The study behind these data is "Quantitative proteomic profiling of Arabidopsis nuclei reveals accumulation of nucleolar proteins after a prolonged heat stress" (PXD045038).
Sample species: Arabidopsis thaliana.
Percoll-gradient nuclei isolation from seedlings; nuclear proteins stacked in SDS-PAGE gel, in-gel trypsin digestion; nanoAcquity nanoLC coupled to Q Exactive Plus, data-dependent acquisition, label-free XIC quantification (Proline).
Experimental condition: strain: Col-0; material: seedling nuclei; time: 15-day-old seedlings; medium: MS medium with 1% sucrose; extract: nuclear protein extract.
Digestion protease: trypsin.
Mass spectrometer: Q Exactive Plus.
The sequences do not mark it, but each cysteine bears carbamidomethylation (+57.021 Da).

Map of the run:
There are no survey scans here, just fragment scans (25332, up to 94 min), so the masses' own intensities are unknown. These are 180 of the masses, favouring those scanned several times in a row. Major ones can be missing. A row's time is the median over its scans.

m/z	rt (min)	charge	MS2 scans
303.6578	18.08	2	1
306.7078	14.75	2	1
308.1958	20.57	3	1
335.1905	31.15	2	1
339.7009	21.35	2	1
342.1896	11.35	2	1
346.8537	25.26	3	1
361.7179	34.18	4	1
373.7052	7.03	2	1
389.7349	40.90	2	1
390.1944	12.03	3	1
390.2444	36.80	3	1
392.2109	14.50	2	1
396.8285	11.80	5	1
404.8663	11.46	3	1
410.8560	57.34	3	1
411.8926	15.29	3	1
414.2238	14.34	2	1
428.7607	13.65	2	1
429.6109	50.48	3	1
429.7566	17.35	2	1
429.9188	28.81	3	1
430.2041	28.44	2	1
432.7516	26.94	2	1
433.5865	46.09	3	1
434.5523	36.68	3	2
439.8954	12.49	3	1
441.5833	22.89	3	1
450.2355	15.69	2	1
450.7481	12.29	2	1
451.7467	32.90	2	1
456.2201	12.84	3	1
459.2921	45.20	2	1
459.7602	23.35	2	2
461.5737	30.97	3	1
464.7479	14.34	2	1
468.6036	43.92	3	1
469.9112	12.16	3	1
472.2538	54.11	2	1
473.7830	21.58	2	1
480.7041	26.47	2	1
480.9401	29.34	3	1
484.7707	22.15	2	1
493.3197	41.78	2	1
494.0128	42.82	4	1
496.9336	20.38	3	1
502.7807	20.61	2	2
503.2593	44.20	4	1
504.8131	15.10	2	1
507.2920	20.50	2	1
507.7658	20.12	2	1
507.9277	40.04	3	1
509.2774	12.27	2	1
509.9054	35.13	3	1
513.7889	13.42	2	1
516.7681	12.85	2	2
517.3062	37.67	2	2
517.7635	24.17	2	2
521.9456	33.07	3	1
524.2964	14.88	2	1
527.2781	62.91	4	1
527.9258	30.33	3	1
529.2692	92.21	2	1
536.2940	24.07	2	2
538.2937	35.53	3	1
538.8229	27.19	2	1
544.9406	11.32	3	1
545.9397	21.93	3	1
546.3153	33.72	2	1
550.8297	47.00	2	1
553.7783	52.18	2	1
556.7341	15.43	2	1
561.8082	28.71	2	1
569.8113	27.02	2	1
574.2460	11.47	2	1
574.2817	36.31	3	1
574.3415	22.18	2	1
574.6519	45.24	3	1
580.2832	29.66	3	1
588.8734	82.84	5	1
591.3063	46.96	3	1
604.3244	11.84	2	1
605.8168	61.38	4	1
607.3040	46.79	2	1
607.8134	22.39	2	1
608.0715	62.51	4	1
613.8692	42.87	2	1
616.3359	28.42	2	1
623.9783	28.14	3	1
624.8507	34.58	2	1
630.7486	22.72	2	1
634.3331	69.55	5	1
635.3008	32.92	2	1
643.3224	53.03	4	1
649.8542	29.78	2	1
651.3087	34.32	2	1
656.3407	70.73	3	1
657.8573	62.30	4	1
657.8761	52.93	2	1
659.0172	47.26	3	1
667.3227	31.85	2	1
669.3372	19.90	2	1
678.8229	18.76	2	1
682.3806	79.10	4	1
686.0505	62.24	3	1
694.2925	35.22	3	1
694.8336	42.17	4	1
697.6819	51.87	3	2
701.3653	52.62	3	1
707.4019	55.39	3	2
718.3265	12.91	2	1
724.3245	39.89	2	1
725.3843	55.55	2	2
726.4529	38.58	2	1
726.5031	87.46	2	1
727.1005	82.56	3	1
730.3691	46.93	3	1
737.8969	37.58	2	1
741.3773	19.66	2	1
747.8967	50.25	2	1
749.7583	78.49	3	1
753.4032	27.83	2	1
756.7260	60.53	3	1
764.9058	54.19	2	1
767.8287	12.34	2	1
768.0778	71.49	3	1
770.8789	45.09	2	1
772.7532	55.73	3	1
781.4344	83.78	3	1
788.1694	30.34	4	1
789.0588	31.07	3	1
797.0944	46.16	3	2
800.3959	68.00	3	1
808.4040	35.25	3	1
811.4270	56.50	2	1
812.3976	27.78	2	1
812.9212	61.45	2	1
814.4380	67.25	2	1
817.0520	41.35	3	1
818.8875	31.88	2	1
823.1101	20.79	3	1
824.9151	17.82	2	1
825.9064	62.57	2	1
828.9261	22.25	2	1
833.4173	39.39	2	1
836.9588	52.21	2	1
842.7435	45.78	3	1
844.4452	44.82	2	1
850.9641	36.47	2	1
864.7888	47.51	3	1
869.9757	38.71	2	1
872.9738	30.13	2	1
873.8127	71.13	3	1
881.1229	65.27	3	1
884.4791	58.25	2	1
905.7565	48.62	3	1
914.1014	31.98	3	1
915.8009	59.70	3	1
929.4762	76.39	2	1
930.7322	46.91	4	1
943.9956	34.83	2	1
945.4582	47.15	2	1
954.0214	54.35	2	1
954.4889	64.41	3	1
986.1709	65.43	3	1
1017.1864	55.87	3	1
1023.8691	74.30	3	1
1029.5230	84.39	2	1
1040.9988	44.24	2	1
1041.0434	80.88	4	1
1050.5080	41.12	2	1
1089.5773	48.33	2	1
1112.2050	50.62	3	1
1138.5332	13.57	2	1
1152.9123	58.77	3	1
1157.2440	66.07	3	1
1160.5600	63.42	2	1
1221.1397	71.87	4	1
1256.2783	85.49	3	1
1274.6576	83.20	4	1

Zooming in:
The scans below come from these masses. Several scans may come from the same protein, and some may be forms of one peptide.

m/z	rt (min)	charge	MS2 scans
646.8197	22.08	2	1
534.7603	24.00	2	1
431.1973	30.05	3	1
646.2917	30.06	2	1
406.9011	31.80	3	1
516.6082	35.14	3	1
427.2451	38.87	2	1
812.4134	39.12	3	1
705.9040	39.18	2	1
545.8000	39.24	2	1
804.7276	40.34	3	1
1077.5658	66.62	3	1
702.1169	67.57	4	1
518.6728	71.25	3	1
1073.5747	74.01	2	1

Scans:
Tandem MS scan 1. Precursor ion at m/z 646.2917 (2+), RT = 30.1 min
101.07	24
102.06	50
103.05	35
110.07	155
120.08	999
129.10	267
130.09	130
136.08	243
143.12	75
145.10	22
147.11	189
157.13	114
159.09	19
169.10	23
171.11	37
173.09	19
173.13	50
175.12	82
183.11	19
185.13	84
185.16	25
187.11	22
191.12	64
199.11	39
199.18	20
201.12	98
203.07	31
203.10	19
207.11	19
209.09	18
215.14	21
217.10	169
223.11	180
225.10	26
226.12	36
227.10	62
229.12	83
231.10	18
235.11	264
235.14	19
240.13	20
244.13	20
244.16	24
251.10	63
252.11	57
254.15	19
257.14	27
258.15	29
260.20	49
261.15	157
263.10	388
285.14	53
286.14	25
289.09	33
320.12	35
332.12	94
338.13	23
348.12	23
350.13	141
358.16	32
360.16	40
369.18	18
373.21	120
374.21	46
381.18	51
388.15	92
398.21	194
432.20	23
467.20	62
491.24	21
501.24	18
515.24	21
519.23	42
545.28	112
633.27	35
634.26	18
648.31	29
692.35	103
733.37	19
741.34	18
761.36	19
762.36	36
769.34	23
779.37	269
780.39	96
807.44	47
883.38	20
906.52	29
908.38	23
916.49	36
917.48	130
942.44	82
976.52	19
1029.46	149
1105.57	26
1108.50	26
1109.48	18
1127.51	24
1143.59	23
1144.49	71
Assignment: FDSYSFFHNK, 99%
Marked peaks: {"imm. H": 110.07, "imm. F": 120.08, "y1-H2O": 129.10, "y1-NH3": 130.09, "imm. Y": 136.08, "y1": 147.11, "int. DS": 203.07, "int. SY-CO": 223.11, "a2": 235.11, "y2-NH3": 244.13, "int. SY": 251.10, "int. HN": 252.11, "int. FH-CO": 257.14, "y2": 261.15, "b2": 263.10, "int. FH": 285.14, "int. SYS-H2O": 320.12, "b3-H2O": 332.12, "int. SYS": 338.13, "b3": 350.13, "y3-NH3": 381.18, "y3": 398.21, "int. FFH": 432.20, "y8(2+)": 515.24, "int. SFFH": 519.23, "y4": 545.28, "y5": 692.35, "y6-H2O": 761.36, "y6-NH3": 762.36, "y6": 779.37, "y7": 942.44, "y8": 1029.46, "y9": 1144.49}

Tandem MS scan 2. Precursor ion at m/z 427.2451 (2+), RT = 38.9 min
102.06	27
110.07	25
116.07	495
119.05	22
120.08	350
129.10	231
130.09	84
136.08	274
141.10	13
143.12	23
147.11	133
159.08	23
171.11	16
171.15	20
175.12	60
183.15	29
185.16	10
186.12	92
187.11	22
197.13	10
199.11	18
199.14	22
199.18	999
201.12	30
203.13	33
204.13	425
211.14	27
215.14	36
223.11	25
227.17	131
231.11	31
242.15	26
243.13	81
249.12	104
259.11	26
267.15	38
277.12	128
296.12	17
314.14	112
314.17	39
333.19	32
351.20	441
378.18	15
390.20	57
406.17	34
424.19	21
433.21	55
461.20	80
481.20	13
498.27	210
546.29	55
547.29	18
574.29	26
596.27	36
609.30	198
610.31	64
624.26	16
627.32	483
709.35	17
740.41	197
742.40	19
Assignment: LIEFFGK, 99%
Marked peaks: {"imm. E": 102.06, "imm. F": 120.08, "y1-H2O": 129.10, "y1-NH3": 130.09, "y1": 147.11, "y2-H2O": 186.12, "y2-NH3": 187.11, "a2": 199.18, "y2": 204.13, "int. IE-CO": 215.14, "b2": 227.17, "int. IE": 243.13, "int. EF-CO": 249.12, "int. EF-H2O": 259.11, "int. EF": 277.12, "y3-H2O": 333.19, "y3": 351.20, "int. IEF": 390.20, "int. EFF-H2O": 406.17, "int. EFF": 424.19, "y4": 498.27, "y5-H2O": 609.30, "y5": 627.32, "y6": 740.41}

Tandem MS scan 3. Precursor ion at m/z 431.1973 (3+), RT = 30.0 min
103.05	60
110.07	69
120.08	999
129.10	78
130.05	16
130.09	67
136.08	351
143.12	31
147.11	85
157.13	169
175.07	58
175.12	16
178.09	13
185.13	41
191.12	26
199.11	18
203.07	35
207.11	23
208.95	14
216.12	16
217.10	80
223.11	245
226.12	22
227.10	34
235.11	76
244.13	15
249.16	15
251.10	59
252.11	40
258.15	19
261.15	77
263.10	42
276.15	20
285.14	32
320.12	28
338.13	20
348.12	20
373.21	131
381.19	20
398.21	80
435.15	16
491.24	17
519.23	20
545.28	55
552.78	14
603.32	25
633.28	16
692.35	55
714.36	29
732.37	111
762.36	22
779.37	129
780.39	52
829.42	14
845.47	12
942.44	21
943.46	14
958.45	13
Same neutral mass as scan 1, in a different charge state and at about the same time. Shared peaks include scan 1's b2, y1, y2, y3, y4, y5, y6 and y7.
Assignment: FDSYSFFHNK, 99%
Marked peaks: {"imm. H": 110.07, "imm. F": 120.08, "y1-H2O": 129.10, "y1-NH3": 130.09, "imm. Y": 136.08, "y1": 147.11, "int. DS-CO": 175.07, "int. DS": 203.07, "int. SY-CO": 223.11, "a2": 235.11, "y2-NH3": 244.13, "int. SY": 251.10, "int. HN": 252.11, "y2": 261.15, "b2": 263.10, "int. FH": 285.14, "int. SYS-H2O": 320.12, "int. SYS": 338.13, "y3-NH3": 381.19, "y3": 398.21, "int. SFFH": 519.23, "y4": 545.28, "y5": 692.35, "y6-NH3": 762.36, "y6": 779.37, "y7": 942.44}

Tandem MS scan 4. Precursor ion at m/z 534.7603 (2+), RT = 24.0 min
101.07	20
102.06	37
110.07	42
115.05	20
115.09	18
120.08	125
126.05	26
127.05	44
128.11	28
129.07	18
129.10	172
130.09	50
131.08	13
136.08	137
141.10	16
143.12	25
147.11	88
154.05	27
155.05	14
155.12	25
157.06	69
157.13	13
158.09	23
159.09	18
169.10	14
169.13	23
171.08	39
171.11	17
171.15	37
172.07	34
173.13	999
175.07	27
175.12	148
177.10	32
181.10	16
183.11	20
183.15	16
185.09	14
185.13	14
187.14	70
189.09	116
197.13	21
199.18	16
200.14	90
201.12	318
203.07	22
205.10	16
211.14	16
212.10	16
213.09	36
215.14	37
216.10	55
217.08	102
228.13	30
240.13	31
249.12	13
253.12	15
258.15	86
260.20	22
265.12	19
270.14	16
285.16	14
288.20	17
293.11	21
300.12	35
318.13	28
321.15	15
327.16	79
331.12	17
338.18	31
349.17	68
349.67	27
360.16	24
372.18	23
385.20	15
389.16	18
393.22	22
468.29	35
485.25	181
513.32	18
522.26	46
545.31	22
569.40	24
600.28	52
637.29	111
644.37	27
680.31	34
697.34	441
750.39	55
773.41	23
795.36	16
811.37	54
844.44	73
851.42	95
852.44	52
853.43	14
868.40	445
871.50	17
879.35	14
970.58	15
Assignment: SLGNPDFYR, 99%
Marked peaks: {"imm. F": 120.08, "imm. Y": 136.08, "int. LG-CO": 143.12, "y1-NH3": 158.09, "int. LG": 171.11, "int. GN": 172.07, "a2": 173.13, "y1": 175.12, "b2-H2O": 183.11, "int. PD-CO": 185.09, "b2": 201.12, "int. PD": 213.09, "b3-H2O": 240.13, "b3": 258.15, "int. LGN": 285.16, "y2-NH3": 321.15, "y2": 338.18, "y5(2+)": 349.17, "int. PDF": 360.16, "b4": 372.18, "y3": 485.25, "y4": 600.28, "y5-NH3": 680.31, "y5": 697.34, "y6": 811.37, "y7": 868.40}

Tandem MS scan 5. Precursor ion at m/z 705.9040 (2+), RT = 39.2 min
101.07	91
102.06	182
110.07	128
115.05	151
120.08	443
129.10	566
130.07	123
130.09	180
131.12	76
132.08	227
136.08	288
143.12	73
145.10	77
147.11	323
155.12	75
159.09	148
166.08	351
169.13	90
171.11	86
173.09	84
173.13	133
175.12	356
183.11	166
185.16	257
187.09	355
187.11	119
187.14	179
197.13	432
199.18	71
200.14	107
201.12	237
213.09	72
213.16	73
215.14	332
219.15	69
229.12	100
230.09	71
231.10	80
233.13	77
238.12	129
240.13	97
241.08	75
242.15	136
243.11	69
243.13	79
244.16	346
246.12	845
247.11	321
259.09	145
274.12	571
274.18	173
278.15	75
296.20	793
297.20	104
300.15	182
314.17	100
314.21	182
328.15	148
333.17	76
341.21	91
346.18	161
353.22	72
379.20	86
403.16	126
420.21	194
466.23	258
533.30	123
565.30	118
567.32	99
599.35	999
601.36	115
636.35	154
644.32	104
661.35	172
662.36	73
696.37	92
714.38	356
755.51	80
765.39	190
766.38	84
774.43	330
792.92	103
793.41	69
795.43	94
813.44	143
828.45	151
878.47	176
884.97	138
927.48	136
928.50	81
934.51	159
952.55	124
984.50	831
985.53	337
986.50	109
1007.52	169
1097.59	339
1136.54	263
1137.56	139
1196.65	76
Assignment: LTVIGNVDPVEVR, 99%
Marked peaks: {"imm. E": 102.06, "y1": 175.12, "a2": 187.14, "b2-H2O": 197.13, "b2": 215.14, "y2": 274.18, "b3-H2O": 296.20, "b3": 314.21, "y5": 599.35, "y6-H2O": 696.37, "y6": 714.38, "b8-NH3": 795.43, "y7": 813.44, "y8": 927.48, "y9": 984.50, "y10": 1097.59, "y11": 1196.65}

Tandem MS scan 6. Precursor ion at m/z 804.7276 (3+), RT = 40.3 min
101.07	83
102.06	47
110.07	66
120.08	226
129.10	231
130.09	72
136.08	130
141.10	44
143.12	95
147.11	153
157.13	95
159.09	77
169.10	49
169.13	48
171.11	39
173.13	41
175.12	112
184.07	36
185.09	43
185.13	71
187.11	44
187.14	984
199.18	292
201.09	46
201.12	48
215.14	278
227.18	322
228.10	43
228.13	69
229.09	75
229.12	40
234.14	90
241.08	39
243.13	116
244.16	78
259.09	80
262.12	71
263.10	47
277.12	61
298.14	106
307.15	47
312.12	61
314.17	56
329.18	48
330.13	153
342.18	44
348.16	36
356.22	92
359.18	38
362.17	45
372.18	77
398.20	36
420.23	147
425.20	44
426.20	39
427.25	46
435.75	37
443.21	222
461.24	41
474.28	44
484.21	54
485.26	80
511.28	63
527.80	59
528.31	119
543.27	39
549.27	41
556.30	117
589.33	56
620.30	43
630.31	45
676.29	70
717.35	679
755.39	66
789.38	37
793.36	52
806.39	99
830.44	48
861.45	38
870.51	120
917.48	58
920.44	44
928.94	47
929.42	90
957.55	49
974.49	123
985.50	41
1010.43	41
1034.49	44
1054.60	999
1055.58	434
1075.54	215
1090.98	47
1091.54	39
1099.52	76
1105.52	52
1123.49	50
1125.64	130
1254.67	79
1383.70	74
Assignment: TLNNLDMNHNGITGSIPAEWSK, 99%
Marked peaks: {"imm. E": 102.06, "imm. H": 110.07, "y1-H2O": 129.10, "y1-NH3": 130.09, "y1": 147.11, "imm. W": 159.09, "a2": 187.14, "b2": 215.14, "y2": 234.14, "int. PAE": 298.14, "b3": 329.18, "int. LNN": 342.18, "y6(2+)": 359.18, "y3": 420.23, "b4-NH3": 426.20, "int. PAEW": 484.21, "y4": 549.27, "b5": 556.30, "y5": 620.30, "y6": 717.35, "y7": 830.44, "y8": 917.48, "y17(2+)": 928.94, "y9": 974.49, "y10": 1075.54, "y20-NH3(2+)": 1090.98, "y20(2+)": 1099.52}

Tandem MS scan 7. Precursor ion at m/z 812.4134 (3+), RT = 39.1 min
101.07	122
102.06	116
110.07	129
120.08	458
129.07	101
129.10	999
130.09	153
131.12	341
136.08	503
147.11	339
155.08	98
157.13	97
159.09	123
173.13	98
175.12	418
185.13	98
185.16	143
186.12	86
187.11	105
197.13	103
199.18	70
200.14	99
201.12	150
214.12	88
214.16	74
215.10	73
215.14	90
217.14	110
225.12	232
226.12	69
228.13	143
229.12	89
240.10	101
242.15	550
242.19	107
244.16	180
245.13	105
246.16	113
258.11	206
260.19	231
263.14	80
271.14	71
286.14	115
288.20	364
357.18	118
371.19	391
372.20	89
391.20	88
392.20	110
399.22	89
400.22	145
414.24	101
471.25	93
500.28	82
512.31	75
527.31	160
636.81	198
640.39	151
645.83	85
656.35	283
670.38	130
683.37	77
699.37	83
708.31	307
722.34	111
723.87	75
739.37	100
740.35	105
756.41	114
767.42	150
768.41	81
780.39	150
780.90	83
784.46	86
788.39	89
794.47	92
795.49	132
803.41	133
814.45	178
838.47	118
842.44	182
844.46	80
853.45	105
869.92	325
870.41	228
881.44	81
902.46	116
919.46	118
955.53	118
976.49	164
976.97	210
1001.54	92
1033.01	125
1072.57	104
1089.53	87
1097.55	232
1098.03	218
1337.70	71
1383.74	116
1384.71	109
Assignment: IQELNVYEFNEGDRNSPAVLK, 99%
Marked peaks: {"imm. Q": 101.07, "imm. E": 102.06, "imm. F": 120.08, "y1-H2O": 129.10, "y1-NH3": 130.09, "imm. Y": 136.08, "y1": 147.11, "a2": 214.16, "b2-NH3": 225.12, "b2": 242.15, "y2-H2O": 242.19, "y2": 260.19, "int. ELN": 357.18, "b3": 371.19, "y9(2+)": 500.28, "y13(2+)": 723.87, "y14(2+)": 788.39, "b7-H2O": 842.44, "y15(2+)": 869.92, "y16(2+)": 919.46, "y17(2+)": 976.49, "y18(2+)": 1033.01, "y19(2+)": 1097.55}

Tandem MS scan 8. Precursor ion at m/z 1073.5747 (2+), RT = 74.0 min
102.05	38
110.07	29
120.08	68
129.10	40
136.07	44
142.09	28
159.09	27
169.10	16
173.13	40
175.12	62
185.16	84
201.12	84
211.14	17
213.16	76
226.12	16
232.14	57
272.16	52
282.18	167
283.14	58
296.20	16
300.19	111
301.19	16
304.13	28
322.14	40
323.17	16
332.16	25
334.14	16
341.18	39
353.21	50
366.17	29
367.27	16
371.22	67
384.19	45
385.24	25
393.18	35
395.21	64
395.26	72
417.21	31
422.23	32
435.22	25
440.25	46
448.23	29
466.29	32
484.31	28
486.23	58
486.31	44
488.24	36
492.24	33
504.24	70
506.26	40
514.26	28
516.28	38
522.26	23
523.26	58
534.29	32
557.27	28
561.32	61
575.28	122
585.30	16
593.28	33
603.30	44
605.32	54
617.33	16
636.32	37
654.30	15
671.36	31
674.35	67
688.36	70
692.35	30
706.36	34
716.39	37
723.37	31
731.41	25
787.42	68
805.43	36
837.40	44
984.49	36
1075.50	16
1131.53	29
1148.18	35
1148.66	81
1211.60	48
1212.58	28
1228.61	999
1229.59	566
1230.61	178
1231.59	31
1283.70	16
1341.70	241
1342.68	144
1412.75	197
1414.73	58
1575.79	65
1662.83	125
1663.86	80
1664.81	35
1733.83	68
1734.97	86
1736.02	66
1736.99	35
Assignment: VISIASYALPFFNSLQYGR, 99%
Marked peaks: {"imm. F": 120.08, "imm. Y": 136.07, "int. IS-CO": 173.13, "y1": 175.12, "a2": 185.16, "int. IS": 201.12, "int. LP": 211.14, "b2": 213.16, "y2": 232.14, "int. SIA": 272.16, "b3-H2O": 282.18, "b3": 300.19, "int. ASY-H2O": 304.13, "int. ASY": 322.14, "int. ASYA": 393.18, "y3": 395.21, "b4-H2O": 395.26, "b5-H2O": 466.29, "b5": 484.31, "y4": 523.26, "y9-H2O(2+)": 557.27, "y11(2+)": 671.36, "y6-NH3": 706.36, "b7-H2O": 716.39, "y6": 723.37, "b8": 805.43, "y8": 984.49, "y10-NH3": 1211.60, "y10": 1228.61, "y11": 1341.70, "y12": 1412.75, "y13": 1575.79, "y14": 1662.83, "y15": 1733.83}

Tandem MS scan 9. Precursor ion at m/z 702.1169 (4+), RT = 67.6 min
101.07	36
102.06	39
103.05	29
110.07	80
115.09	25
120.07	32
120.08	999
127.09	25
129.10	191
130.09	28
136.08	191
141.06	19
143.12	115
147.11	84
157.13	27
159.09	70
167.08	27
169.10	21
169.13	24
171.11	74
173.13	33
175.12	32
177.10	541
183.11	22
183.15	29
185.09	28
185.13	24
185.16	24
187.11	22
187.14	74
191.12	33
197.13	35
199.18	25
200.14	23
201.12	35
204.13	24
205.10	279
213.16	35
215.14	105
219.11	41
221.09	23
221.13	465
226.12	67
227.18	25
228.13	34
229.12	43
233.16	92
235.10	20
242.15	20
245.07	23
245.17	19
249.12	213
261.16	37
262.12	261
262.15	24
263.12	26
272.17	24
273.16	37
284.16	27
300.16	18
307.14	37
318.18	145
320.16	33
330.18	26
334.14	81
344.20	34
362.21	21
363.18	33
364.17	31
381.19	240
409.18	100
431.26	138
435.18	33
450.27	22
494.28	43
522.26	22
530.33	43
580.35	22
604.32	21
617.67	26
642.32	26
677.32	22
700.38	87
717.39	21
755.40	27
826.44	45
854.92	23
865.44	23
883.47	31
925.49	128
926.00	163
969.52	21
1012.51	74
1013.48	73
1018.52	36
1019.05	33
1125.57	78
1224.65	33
Assignment: GFGFITFADPSVVDKVIEDTHVINGK, 99%
Marked peaks: {"imm. E": 102.06, "imm. H": 110.07, "imm. F": 120.08, "y1-H2O": 129.10, "y1-NH3": 130.09, "y1": 147.11, "int. PS-H2O": 167.08, "a2": 177.10, "int. PS": 185.09, "int. VI-CO": 185.16, "y2-NH3": 187.11, "int. IT-CO": 187.14, "int. FA-CO": 191.12, "int. IT-H2O": 197.13, "y2": 204.13, "b2": 205.10, "int. VI": 213.16, "int. IT": 215.14, "int. FA": 219.11, "int. TF-CO": 221.13, "int. IN": 228.13, "int. FI-CO": 233.16, "int. ED": 245.07, "int. TF": 249.12, "int. FI": 261.16, "b3": 262.12, "int. PSV": 284.16, "y3-H2O": 300.16, "y3": 318.18, "int. TFA": 320.16, "int. FAD": 334.14, "int. FIT": 362.21, "a4": 381.19, "b4": 409.18, "y4": 431.26, "int. TFAD": 435.18, "a5": 494.28, "b5": 522.26, "y5": 530.33, "y11-NH3(2+)": 604.32, "y8-H2O": 865.44, "y8": 883.47, "y17(2+)": 925.49, "y17(2+) 13C": 926.00, "y9": 1012.51, "y19(2+)": 1018.52, "y10": 1125.57, "y11": 1224.65}

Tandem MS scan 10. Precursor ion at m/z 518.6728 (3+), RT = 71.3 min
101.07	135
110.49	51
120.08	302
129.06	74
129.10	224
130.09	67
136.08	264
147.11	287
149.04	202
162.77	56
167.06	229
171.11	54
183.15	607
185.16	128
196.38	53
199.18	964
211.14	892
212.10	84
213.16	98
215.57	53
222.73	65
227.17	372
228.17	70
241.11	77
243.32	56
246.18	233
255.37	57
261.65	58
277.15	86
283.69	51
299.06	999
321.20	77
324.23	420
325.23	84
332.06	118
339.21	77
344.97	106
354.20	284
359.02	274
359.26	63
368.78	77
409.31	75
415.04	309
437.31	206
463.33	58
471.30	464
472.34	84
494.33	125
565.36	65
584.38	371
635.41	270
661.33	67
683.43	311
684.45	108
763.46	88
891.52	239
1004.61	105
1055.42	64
Assignment: LIPLIIGAQYLIVK, 99%
Marked peaks: {"imm. Q": 101.07, "y1-H2O": 129.10, "y1-NH3": 130.09, "imm. Y": 136.08, "y1": 147.11, "a2": 199.18, "b2": 227.17, "y2-H2O": 228.17, "y2": 246.18, "b3": 324.23, "y3": 359.26, "a4": 409.31, "b4": 437.31, "y4": 472.34, "int. PLIIG": 494.33, "y5": 635.41, "y6": 763.46, "y8": 891.52, "y9": 1004.61}

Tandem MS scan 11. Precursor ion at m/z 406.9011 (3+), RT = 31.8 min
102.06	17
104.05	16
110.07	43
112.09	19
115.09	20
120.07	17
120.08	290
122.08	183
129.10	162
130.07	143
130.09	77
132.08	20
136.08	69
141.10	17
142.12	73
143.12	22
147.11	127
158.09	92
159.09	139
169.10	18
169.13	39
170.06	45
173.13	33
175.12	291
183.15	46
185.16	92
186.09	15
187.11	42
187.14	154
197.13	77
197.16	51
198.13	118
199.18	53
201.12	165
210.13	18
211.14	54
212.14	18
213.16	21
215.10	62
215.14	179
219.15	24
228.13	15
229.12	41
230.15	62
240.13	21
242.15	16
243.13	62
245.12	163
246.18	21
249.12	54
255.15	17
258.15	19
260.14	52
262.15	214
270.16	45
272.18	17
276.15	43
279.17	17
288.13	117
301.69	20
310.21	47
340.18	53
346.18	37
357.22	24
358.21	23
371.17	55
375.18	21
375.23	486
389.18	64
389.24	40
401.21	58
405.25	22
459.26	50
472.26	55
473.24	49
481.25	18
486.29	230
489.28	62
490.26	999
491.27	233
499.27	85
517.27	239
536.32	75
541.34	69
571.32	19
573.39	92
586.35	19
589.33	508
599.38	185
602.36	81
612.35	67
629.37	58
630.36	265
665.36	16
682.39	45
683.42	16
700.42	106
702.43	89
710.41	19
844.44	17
Assignment: KTTWIVDISR, 99%
Marked peaks: {"imm. R-NH3": 112.09, "y1-NH3": 158.09, "imm. W": 159.09, "int. IS-CO": 173.13, "y1": 175.12, "int. IV-CO": 185.16, "int. IS": 201.12, "b2-H2O": 212.14, "int. IV": 213.16, "int. DI": 229.12, "b2": 230.15, "y2-NH3": 245.12, "int. TW-CO": 260.14, "y2": 262.15, "int. TW": 288.13, "y3-H2O": 357.22, "y3-NH3": 358.21, "int. TTW-H2O": 371.17, "y3": 375.23, "int. TTW": 389.18, "y4-H2O": 472.26, "y4-NH3": 473.24, "a4": 489.28, "y4": 490.26, "b4-H2O": 499.27, "b4": 517.27, "y5-H2O": 571.32, "y5": 589.33, "a5": 602.36, "b5-H2O": 612.35, "b5": 630.36, "b7": 844.44}

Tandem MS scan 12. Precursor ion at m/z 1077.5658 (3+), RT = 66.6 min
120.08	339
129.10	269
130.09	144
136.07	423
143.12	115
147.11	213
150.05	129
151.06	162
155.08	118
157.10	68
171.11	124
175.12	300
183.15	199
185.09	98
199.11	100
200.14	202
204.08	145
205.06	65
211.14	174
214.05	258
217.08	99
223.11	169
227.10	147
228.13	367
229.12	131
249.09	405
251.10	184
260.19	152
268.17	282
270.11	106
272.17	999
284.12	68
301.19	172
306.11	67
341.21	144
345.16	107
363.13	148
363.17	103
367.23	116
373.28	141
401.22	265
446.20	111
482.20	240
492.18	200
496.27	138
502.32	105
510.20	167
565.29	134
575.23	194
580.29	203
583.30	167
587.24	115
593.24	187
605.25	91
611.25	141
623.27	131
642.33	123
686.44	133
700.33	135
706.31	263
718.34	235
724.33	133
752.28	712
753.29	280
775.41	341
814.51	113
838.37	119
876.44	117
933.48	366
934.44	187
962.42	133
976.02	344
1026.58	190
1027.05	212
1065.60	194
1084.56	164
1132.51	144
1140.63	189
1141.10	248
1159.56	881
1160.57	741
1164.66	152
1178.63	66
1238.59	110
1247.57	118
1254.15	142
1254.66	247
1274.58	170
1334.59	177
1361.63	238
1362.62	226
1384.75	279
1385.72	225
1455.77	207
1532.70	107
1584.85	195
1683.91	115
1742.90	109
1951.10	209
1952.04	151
Assignment: TM(ox)GGFTINIIDTPGLVEAGYVNHQALELIK, 99%
Marked peaks: {"imm. F": 120.08, "y1-H2O": 129.10, "y1-NH3": 130.09, "imm. Y": 136.07, "y1": 147.11, "b2-CH4SO": 185.09, "b2": 249.09, "y2": 260.19, "int. PGL": 268.17, "b3": 306.11, "b4": 363.13, "int. GGFT": 363.17, "int. PGLV": 367.23, "y3": 373.28, "b5-CH4SO": 446.20, "a5": 482.20, "b5-H2O": 492.18, "int. PGLVE": 496.27, "y4": 502.32, "b5": 510.20, "b6-H2O": 593.24, "b6": 611.25, "y6": 686.44, "b7-H2O": 706.31, "b7": 724.33, "y7": 814.51, "b8": 838.37, "b9-NH3": 934.44, "y18(2+)": 976.02, "y19(2+)": 1026.58, "y9": 1065.60, "y21(2+)": 1140.63, "y10": 1164.66, "y23(2+)": 1254.15, "y23(2+) 13C": 1254.66, "y12": 1384.75, "y13": 1455.77, "y14": 1584.85, "y15": 1683.91, "y18": 1951.10}

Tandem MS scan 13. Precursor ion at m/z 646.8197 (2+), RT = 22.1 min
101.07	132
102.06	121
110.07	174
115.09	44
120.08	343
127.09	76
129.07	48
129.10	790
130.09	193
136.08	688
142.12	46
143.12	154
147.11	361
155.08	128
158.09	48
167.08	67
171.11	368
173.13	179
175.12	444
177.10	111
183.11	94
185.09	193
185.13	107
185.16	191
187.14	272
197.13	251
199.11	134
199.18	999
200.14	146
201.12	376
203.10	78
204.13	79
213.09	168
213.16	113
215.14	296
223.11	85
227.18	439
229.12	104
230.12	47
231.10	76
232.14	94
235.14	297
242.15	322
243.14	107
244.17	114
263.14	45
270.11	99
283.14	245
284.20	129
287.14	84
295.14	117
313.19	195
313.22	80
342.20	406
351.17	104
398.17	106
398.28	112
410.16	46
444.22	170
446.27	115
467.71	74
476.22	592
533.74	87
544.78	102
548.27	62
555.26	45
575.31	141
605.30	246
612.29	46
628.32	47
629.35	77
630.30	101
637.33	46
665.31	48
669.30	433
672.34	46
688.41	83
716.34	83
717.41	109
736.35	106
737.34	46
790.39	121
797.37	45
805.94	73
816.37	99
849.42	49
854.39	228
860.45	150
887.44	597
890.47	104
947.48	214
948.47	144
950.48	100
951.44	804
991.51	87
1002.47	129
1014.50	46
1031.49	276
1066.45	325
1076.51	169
Assignment: ILDPGQGGGFGM(ox)K, 99%
Marked peaks: {"imm. Q": 101.07, "imm. F": 120.08, "y1-H2O": 129.10, "y1-NH3": 130.09, "y1": 147.11, "a2": 199.18, "b2": 227.18, "int. DPG": 270.11, "int. PGQ": 283.14, "b3": 342.20, "y3": 351.17, "int. DPGQ": 398.17, "y10-CH4SO(2+)": 444.22, "y10-NH3(2+)": 467.71, "y10(2+)": 476.22, "y11(2+)": 533.74, "y5": 555.26, "y6": 612.29, "y7": 669.30, "y9-CH4SO": 790.39, "y8": 797.37, "y9": 854.39, "y10-CH4SO": 887.44, "y10": 951.44, "y11-CH4SO": 1002.47, "y11": 1066.45}

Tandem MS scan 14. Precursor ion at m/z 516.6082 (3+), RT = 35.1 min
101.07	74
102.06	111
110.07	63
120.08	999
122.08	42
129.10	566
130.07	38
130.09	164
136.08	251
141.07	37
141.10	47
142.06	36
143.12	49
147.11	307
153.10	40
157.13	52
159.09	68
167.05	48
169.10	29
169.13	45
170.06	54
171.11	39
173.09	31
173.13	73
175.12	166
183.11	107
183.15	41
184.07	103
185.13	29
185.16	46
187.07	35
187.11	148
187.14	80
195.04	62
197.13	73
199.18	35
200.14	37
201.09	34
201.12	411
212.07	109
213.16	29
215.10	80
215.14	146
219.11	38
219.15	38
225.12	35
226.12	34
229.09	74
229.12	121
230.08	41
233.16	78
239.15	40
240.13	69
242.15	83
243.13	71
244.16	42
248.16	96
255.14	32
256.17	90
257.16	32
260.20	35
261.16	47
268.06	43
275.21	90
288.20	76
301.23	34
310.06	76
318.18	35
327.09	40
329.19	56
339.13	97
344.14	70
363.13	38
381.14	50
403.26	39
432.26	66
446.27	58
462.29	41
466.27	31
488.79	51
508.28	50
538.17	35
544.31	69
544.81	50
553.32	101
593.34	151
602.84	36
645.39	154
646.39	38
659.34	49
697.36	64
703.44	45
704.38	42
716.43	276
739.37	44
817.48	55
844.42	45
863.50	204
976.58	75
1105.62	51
Assignment: NNDVELFAELQKK, 99%
Marked peaks: {"imm. Q": 101.07, "imm. E": 102.06, "imm. F": 120.08, "y1-H2O": 129.10, "y1-NH3": 130.09, "y1": 147.11, "b2-NH3": 212.07, "b2": 229.09, "y2": 275.21, "b3-NH3": 327.09, "int. DVE": 344.14, "y3": 403.26, "y7(2+)": 432.26, "y8(2+)": 488.79, "y9-H2O(2+)": 544.31, "y9-NH3(2+)": 544.81, "y9(2+)": 553.32, "y10(2+)": 602.84, "y5": 645.39, "y6": 716.43, "y7": 863.50, "y8": 976.58, "y9": 1105.62}

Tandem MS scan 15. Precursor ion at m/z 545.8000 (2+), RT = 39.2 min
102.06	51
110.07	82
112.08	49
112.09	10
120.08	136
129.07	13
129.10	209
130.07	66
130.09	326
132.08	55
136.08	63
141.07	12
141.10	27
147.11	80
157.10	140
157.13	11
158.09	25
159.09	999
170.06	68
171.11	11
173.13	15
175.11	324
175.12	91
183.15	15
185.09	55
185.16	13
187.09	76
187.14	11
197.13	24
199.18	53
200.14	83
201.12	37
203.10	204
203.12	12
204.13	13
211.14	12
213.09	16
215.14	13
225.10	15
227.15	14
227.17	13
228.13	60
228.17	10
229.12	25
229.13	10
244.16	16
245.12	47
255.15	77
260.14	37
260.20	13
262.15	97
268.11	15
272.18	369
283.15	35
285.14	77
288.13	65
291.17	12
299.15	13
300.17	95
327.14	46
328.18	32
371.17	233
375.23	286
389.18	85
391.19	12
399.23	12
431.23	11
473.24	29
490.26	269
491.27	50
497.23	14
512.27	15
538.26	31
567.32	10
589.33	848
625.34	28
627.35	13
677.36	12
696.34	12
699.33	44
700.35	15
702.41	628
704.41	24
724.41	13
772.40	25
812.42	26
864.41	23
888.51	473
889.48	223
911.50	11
Against scan 11, the neutral mass is about 128.10 Da lighter. Recurring here: scan 11's y1, y2, y3, y4 and y5. Moved by the same mass: that scan's b4 to 389.18 (b3 here).
Assignment: TTWIVDISR, 99%
Marked peaks: {"imm. R-NH3": 112.09, "y1-NH3": 158.09, "imm. W": 159.09, "int. IS-CO": 173.13, "a2": 175.11, "y1": 175.12, "b2-H2O": 185.09, "int. IS": 201.12, "b2": 203.10, "y2-NH3": 245.12, "int. TW-CO": 260.14, "y2": 262.15, "int. WI-CO": 272.18, "int. TW": 288.13, "int. WI": 300.17, "int. IVD": 328.18, "b3-H2O": 371.17, "y3": 375.23, "b3": 389.18, "y4-NH3": 473.24, "y4": 490.26, "y5": 589.33, "y6": 702.41, "y7": 888.51}

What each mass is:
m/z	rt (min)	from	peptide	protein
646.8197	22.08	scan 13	ILDPGQGGGFGM(ox)K	TIC20-II
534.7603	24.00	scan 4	SLGNPDFYR	PGIP2
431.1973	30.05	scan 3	FDSYSFFHNK	PGIP2
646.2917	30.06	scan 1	FDSYSFFHNK	PGIP2
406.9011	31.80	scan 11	KTTWIVDISR	PGIP2
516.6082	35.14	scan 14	NNDVELFAELQKK	At5g19370
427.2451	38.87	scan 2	LIEFFGK	TOC33
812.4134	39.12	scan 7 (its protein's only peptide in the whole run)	IQELNVYEFNEGDRNSPAVLK	AOC4 (rests on one peptide)
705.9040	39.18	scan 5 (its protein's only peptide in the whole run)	LTVIGNVDPVEVR	HIPP06 (rests on one peptide)
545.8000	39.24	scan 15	TTWIVDISR	PGIP2
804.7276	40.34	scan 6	TLNNLDMNHNGITGSIPAEWSK	PGIP2
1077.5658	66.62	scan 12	TM(ox)GGFTINIIDTPGLVEAGYVNHQALELIK	TOC33
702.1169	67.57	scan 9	GFGFITFADPSVVDKVIEDTHVINGK	RRM domain-containing protein (A0A178VK17)
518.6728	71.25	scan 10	LIPLIIGAQYLIVK	TOC33
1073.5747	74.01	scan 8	VISIASYALPFFNSLQYGR	TIC20-II

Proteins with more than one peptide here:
- Scans 1, 3, 4, 6, 11 and 15: 5 peptides of Polygalacturonase inhibitor 2 (PGIP2, Q9M5J8). These scans cover residues 211-219, 239-248, 263-284 and 310-319 of its 330 residues.
- Scans 2, 10 and 12: 3 peptides of Translocase of chloroplast 33, chloroplastic (TOC33, O23680). These scans cover residues 22-28, 80-109 and 267-280 of its 297 residues.
- Scans 8 and 13: 2 peptides of Protein TIC 20-II, chloroplastic (TIC20-II, O82251). These scans cover residues 61-79 and 153-165 of its 208 residues.